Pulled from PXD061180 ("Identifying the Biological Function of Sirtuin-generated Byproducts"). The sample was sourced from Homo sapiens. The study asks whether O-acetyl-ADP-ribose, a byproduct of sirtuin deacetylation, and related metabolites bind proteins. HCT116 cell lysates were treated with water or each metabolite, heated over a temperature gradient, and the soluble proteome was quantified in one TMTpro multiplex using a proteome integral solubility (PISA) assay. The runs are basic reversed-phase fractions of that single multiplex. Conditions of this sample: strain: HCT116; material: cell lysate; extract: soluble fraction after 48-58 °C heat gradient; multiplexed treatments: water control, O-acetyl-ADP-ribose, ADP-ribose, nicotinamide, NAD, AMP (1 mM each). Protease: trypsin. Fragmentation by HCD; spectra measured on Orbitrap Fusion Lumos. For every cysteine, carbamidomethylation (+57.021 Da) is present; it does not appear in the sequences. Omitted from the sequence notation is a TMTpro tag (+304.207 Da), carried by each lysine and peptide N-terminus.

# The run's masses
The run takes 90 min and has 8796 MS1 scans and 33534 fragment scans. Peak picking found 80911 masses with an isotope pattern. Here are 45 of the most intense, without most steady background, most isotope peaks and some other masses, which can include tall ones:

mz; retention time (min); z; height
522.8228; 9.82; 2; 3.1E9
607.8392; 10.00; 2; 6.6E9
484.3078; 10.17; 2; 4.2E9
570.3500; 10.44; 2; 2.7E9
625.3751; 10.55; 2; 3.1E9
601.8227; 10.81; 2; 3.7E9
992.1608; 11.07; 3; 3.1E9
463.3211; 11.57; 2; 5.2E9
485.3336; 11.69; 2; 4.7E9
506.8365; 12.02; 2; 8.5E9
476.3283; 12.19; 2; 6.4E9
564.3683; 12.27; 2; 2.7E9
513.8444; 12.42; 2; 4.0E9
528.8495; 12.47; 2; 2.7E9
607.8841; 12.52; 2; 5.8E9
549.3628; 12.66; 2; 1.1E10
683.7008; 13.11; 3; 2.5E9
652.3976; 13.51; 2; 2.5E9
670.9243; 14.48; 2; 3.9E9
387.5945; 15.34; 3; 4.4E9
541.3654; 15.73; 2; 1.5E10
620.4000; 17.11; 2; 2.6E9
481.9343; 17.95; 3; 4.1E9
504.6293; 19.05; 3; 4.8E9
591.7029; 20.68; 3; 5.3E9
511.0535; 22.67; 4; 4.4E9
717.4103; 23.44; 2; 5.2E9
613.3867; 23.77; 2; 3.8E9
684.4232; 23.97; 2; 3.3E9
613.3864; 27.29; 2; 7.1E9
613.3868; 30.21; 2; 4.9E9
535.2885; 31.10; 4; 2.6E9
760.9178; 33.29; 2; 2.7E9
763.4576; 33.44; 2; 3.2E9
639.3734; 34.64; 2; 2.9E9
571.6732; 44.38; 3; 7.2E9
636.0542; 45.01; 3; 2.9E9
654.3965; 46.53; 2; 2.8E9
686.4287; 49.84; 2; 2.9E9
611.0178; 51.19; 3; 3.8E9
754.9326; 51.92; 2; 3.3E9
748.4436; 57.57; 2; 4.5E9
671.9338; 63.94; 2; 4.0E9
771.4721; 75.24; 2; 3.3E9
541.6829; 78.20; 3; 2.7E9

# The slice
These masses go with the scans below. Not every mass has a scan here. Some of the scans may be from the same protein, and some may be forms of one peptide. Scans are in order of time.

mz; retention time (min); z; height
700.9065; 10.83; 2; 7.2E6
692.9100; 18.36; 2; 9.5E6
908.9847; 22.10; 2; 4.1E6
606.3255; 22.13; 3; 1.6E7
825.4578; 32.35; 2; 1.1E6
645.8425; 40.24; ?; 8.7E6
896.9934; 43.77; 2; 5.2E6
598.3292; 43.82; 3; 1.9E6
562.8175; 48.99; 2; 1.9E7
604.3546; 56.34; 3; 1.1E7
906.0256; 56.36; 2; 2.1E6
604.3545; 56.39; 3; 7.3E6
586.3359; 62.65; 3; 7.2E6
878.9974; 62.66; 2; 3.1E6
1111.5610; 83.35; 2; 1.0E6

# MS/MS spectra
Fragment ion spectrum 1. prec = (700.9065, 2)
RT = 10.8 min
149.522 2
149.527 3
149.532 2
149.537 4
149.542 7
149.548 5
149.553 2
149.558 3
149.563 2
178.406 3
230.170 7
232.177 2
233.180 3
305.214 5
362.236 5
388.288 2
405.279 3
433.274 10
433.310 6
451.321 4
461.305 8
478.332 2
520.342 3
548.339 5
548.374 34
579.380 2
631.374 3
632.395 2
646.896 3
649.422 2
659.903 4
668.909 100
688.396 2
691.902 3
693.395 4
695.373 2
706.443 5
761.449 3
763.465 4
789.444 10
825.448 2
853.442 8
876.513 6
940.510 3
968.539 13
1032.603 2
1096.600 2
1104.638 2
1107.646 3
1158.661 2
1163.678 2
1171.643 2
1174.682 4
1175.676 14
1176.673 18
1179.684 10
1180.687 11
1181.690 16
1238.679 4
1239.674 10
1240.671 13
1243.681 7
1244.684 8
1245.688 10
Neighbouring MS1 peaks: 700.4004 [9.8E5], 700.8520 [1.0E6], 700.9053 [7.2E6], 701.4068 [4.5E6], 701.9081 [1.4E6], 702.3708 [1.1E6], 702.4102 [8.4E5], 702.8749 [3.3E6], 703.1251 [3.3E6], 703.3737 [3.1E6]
What each peak is: 451.321 (y(1) +K), 548.374 (y(2) +P), 649.422 (y(3) +T), 706.443 (y(4) +G), 940.510 (y(6) +SM[+15.9949]), 362.236 (b(1) +G), 461.305 (b(2) +V), 548.339 (b(3) +S), 695.373 (b(4) +M[+15.9949]), 853.442 (b(6) +GT), 632.395 (y(3)-NH3), 876.513 (y(6)-CH4SO), 631.374 (b(4)-CH4SO), 688.396 (b(5)-CH4SO), 789.444 (b(6)-CH4SO), 433.310 (a(2)), 520.342 (a(3)), 825.448 (a(6)), 668.909 (p-CH4SO²⁺), 691.902 (p-H2O²⁺), 305.214 (intact tag)
Proposed sequence: GVSM[+15.9949]GTPK
Probability: 99%
From: Cation-independent mannose-6-phosphate receptor (IGF2R, P11717)

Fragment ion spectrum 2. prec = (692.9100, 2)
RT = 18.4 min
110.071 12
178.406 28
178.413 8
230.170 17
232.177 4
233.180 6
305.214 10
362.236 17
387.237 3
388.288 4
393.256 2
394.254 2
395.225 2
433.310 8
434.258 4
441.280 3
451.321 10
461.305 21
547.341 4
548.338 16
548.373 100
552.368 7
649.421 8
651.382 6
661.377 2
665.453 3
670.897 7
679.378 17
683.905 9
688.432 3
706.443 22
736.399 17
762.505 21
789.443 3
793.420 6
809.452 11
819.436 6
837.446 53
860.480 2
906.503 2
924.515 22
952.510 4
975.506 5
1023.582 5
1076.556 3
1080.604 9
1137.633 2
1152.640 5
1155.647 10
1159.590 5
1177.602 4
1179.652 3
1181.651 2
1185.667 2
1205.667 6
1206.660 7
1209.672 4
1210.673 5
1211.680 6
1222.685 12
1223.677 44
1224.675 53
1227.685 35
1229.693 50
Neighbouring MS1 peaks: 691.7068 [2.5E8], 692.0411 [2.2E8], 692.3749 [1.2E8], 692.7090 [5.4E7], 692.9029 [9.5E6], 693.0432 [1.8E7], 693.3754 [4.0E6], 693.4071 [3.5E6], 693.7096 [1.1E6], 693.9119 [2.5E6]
Against scan 1, this peptide measures about 15.99 Da lighter. Shared peaks include that scan's b(1), b(2), b(3), y(1), y(2), y(3) and y(4). Shifted by that mass: scan 1's b(4) to 679.378, b(6) to 837.446, y(6) to 924.515.
What each peak is: 451.321 (y(1) +K), 548.373 (y(2) +P), 649.421 (y(3) +T), 706.443 (y(4) +G), 924.515 (y(6) +SM), 1023.582 (y(7) +V), 362.236 (b(1) +G), 461.305 (b(2) +V), 548.338 (b(3) +S), 679.378 (b(4) +M), 736.399 (b(5) +G), 837.446 (b(6) +T), 688.432 (y(4)-H2O), 906.503 (y(6)-H2O), 819.436 (b(6)-H2O), 433.310 (a(2)), 651.382 (a(4)), 809.452 (a(6)), 683.905 (p-H2O²⁺), 305.214 (intact tag)
Proposed sequence: GVSMGTPK
Probability: 99%
From: Cation-independent mannose-6-phosphate receptor (IGF2R, P11717)

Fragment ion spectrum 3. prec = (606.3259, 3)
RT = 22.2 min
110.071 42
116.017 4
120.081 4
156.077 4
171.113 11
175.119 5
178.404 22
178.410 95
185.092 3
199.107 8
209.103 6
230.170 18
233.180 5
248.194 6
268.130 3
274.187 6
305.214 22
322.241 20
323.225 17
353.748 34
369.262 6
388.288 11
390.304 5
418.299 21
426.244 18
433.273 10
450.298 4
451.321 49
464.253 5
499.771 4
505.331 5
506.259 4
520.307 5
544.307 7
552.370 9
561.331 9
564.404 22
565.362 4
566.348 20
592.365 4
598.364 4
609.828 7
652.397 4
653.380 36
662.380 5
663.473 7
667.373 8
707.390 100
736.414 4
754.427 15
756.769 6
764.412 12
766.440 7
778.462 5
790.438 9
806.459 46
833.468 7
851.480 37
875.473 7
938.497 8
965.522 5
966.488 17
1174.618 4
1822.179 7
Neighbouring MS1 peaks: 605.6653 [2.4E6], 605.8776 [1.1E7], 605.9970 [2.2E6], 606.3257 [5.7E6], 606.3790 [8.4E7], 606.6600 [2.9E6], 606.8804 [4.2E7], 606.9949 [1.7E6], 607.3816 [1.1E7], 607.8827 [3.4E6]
What each peak is: 451.321 (y(1) +K), 566.348 (y(2) +D), 653.380 (y(3) +S), 754.427 (y(4) +T), 851.480 (y(5) +P), 426.244 (y(5)²⁺), 506.259 (y(6)²⁺ +C), 418.299 (b(1) +L), 505.331 (b(2) +S), 592.365 (b(3) +S), 707.390 (b(4) +D), 806.459 (b(5) +V), 966.488 (b(6) +C), 736.414 (y(4)-H2O), 833.468 (y(5)-H2O), 390.304 (a(1)), 778.462 (a(5)), 938.497 (a(6)), 171.113 (internal-PT-CO), 199.107 (internal-PT), 305.214 (intact tag)
Proposed sequence: LSSDVCPTSDK
Probability: 99%
From: Cation-independent mannose-6-phosphate receptor (IGF2R, P11717)

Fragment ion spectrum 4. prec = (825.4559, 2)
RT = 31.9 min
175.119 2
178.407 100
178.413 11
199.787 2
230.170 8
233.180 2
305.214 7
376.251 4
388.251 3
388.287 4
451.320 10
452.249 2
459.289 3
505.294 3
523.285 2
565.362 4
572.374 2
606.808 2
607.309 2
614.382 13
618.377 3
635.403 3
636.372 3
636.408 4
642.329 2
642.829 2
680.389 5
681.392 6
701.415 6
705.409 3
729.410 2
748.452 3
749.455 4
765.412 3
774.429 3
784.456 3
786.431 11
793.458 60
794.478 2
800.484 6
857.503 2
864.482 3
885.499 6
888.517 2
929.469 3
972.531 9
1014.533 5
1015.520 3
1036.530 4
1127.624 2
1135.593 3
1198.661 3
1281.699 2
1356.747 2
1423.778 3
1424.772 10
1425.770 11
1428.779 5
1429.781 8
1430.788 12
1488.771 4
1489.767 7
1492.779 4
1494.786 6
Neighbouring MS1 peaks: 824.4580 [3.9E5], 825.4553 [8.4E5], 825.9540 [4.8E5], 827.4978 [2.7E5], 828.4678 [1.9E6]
What each peak is: 451.320 (y(1) +K), 614.382 (y(2) +Y), 729.410 (y(3) +D), 786.431 (y(4) +G), 885.499 (y(5) +V), 1014.533 (y(6) +E), 1127.624 (y(7) +L), 1198.661 (y(8) +A), 452.249 (b(1) +M[+15.9949]), 523.285 (b(2) +A), 636.372 (b(3) +L), 765.412 (b(4) +E), 864.482 (b(5) +V), 1036.530 (b(7) +GD), 459.289 (b(2)-CH4SO), 572.374 (b(3)-CH4SO), 701.415 (b(4)-CH4SO), 800.484 (b(5)-CH4SO), 857.503 (b(6)-CH4SO), 972.531 (b(7)-CH4SO), 1135.593 (b(8)-CH4SO), 793.458 (p-CH4SO²⁺), 305.214 (intact tag)
Proposed sequence: M[+15.9949]ALEVGDYK
Probability: 99%
From: Cadherin-1 (CDH1, P12830)

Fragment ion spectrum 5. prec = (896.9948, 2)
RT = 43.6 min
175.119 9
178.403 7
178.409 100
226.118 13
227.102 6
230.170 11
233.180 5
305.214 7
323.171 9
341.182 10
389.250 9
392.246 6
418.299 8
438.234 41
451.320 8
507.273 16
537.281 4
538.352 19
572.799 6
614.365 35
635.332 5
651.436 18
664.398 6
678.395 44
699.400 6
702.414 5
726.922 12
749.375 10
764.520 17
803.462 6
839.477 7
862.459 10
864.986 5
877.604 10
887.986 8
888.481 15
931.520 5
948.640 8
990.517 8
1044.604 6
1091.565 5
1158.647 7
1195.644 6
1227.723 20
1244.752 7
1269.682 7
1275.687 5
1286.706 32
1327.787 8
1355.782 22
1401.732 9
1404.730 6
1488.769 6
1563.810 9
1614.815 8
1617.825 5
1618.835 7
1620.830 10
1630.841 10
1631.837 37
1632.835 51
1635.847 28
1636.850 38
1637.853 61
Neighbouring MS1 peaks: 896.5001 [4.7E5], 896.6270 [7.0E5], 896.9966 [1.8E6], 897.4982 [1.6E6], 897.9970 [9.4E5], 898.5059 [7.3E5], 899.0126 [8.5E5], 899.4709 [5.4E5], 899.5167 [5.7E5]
What each peak is: 175.119 (y(1) +R), 389.250 (y(3) +LT), 702.414 (y(6) +ALE), 803.462 (y(7) +T), 931.520 (y(8) +Q), 1044.604 (y(9) +L), 1158.647 (y(10) +N), 1286.706 (y(11) +Q), 1401.732 (y(12) +D), 392.246 (b(1) +S), 507.273 (b(2) +D), 635.332 (b(3) +Q), 749.375 (b(4) +N), 862.459 (b(5) +L), 990.517 (b(6) +Q), 1091.565 (b(7) +T), 1275.687 (b(9) +AL), 1404.730 (b(10) +E), 1269.682 (y(11)-NH3), 887.986 (p-H2O²⁺), 888.481 (p-NH3²⁺), 305.214 (intact tag)
Proposed sequence: SDQNLQTALELTR
Probability: 90%
From: Importin-7 (IPO7, O95373)

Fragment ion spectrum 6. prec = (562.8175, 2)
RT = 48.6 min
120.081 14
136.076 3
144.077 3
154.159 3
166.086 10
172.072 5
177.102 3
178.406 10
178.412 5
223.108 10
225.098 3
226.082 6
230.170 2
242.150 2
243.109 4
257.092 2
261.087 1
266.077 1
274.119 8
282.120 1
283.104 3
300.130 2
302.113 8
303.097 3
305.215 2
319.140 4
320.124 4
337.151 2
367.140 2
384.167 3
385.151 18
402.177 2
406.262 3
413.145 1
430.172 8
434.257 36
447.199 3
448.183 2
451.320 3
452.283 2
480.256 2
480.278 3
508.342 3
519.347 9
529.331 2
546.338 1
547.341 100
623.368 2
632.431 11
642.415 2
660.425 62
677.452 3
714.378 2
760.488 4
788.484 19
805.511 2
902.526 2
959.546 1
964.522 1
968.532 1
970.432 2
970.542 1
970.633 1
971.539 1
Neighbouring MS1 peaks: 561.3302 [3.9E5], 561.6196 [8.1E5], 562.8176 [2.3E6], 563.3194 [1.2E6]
What each peak is: 166.086 (y(1) +F), 223.108 (y(2) +G), 337.151 (y(3) +N), 434.257 (b(1) +E), 547.341 (b(2) +L), 660.425 (b(3) +I), 788.484 (b(4) +Q), 902.526 (b(5) +N), 959.546 (b(6) +G), 319.140 (y(3)-H2O), 320.124 (y(3)-NH3), 447.199 (y(4)-H2O), 448.183 (y(4)-NH3), 529.331 (b(2)-H2O), 642.415 (b(3)-H2O), 406.262 (a(1)), 519.347 (a(2)), 632.431 (a(3)), 760.488 (a(4)), 144.077 (internal-NG-CO), 172.072 (internal-NG), 242.150 (internal-IQ), 243.109 (internal-QN), 300.130 (internal-QNG), 120.081 (immonium F), 305.215 (intact tag)
Proposed sequence: ELIQNGF
Probability: 90%
Other candidates: EILQNGF (confidence 5%)
These differ only by I and L, which have the same mass.
From: Nucleolar protein 11 (NOL11, Q9H8H0) (or a close relative)

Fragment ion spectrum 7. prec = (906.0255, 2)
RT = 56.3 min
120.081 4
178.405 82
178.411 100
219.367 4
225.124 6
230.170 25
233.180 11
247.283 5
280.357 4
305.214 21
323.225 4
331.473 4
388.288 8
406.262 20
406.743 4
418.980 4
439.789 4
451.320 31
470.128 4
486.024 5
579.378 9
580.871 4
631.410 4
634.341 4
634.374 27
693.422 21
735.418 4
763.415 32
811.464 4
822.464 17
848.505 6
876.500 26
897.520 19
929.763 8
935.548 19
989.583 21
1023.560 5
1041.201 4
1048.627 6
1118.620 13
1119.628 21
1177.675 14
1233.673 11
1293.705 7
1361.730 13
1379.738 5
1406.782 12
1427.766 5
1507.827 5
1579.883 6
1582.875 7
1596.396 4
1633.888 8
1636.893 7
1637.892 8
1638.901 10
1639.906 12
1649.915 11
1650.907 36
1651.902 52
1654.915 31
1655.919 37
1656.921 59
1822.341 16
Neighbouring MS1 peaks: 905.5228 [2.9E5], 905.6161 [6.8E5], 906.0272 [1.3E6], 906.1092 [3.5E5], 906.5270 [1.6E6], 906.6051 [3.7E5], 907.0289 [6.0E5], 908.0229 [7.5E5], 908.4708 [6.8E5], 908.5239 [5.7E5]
What each peak is: 451.320 (y(1) +K), 579.378 (y(2) +Q), 693.422 (y(3) +N), 822.464 (y(4) +E), 935.548 (y(5) +L), 1048.627 (y(6) +I), 1177.675 (y(7) +E), 406.262 (b(1) +T), 634.374 (b(3) +LD), 763.415 (b(4) +E), 876.500 (b(5) +I), 989.583 (b(6) +L), 1118.620 (b(7) +E), 735.418 (a(4)), 848.505 (a(5)), 305.214 (intact tag)
Proposed sequence: TLDEILENQK
Probability: 99%
From: Utrophin (UTRN, P46939)

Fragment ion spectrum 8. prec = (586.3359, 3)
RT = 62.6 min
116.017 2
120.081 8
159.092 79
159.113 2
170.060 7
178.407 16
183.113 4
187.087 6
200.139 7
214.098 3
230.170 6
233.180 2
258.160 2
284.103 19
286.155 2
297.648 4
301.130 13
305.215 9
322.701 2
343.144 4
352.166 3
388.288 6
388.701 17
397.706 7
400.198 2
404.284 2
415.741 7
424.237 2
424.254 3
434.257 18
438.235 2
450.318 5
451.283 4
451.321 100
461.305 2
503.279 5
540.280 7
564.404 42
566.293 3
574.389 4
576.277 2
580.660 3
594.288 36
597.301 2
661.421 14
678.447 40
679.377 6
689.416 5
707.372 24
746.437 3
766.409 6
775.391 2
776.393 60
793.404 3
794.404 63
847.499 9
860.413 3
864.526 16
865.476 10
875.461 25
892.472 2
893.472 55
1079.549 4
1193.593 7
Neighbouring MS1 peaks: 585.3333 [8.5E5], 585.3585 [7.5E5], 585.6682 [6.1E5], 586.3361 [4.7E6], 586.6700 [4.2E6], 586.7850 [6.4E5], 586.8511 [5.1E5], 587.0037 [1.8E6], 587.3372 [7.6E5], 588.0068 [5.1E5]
What each peak is: 451.321 (y(1) +K), 564.404 (y(2) +I), 678.447 (y(3) +N), 864.526 (y(4) +W), 434.257 (b(1) +E), 594.288 (b(2) +C), 707.372 (b(3) +L), 794.404 (b(4) +S), 893.472 (b(5) +V), 1079.549 (b(6) +W), 1193.593 (b(7) +N), 661.421 (y(3)-NH3), 847.499 (y(4)-NH3), 424.254 (y(4)-NH3²⁺), 576.277 (b(2)-H2O), 776.393 (b(4)-H2O), 875.461 (b(5)-H2O), 566.293 (a(2)), 679.377 (a(3)), 766.409 (a(4)), 865.476 (a(5)), 580.660 (p-NH3³⁺), 258.160 (internal-VW-CO), 286.155 (internal-VW), 301.130 (internal-WN), 400.198 (internal-VWN), 159.092 (immonium W), 305.215 (intact tag)
Proposed sequence: ECLSVWNIK
Probability: 99%
From: Nucleolar protein 11 (NOL11, Q9H8H0)

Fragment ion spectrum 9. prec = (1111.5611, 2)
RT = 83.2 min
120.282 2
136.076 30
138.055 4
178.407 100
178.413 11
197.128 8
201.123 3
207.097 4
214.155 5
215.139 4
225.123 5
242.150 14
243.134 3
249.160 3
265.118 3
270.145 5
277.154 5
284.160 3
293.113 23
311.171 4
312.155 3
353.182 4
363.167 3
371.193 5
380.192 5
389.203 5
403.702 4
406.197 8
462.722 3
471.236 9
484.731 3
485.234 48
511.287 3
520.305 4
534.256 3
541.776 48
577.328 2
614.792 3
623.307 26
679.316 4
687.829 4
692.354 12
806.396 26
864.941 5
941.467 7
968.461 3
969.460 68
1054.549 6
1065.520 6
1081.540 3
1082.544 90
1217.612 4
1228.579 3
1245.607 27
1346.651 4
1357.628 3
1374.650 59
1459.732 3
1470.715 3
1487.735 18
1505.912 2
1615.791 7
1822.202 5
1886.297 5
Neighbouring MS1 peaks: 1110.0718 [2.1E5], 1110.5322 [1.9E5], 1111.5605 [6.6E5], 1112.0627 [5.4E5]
What each peak is: 207.097 (y(2) +TS), 520.305 (b(2) +TN), 577.328 (b(3) +G), 692.354 (b(4) +D), 806.396 (b(5) +N), 969.460 (b(6) +Y), 1082.544 (b(7) +L), 1245.607 (b(8) +Y), 1374.650 (b(9) +E), 1487.735 (b(10) +I), 1615.791 (b(11) +Q), 389.203 (y(4)-H2O), 1065.520 (b(7)-NH3), 1228.579 (b(8)-NH3), 1357.628 (b(9)-NH3), 1470.715 (b(10)-NH3), 941.467 (a(6)), 1054.549 (a(7)), 1217.612 (a(8)), 1346.651 (a(9)), 1459.732 (a(10)), 197.128 (internal-IT-H2O), 201.123 (internal-LS), 214.155 (internal-IQ-CO), 215.139 (internal-IT), 225.123 (internal-EI-H2O), 242.150 (internal-IQ), 243.134 (internal-EI), 249.160 (internal-YL-CO), 265.118 (internal-YE-CO), 277.154 (internal-YL), 293.113 (internal-YE), 353.182 (internal-EIQ-H2O), 371.193 (internal-EIQ), 406.197 (internal-LYE), 534.256 (internal-YEIQ), 136.076 (immonium Y)
Proposed sequence: TNGDNYLYEIQLSSITS
Probability: 99%
From: Cation-independent mannose-6-phosphate receptor (IGF2R, P11717)

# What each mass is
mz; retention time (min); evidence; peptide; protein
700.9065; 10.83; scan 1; GVSM[+15.9949]GTPK; IGF2R
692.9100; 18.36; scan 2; GVSMGTPK; IGF2R
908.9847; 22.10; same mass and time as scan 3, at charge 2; LSSDVCPTSDK; IGF2R
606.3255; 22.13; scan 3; LSSDVCPTSDK; IGF2R
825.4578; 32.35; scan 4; M[+15.9949]ALEVGDYK; CDH1
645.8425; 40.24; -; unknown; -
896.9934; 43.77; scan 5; SDQNLQTALELTR; IPO7
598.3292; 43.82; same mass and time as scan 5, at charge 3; SDQNLQTALELTR; IPO7
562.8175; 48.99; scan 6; ELIQNGF; NOL11 (or a close relative)
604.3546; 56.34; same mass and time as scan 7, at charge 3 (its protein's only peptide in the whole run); TLDEILENQK; UTRN (rests on one peptide)
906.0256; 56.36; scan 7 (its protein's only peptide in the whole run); TLDEILENQK; UTRN (rests on one peptide)
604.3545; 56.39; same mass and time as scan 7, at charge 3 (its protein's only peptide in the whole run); TLDEILENQK; UTRN (rests on one peptide)
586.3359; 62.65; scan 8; ECLSVWNIK; NOL11
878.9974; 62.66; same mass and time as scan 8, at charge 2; ECLSVWNIK; NOL11
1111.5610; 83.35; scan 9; TNGDNYLYEIQLSSITS; IGF2R

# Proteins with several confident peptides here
- Scans 1, 2, 3 and 9: 3 peptides of Cation-independent mannose-6-phosphate receptor (IGF2R, P11717). These scans cover residues 1265-1275, 1769-1776 and 2166-2182 of its 2491 residues.
- Scans 6 and 8: 2 peptides of Nucleolar protein 11 (NOL11, Q9H8H0). These scans cover residues 285-293 and 544-550 of its 719 residues. 1 of the peptides could also come from a close relative.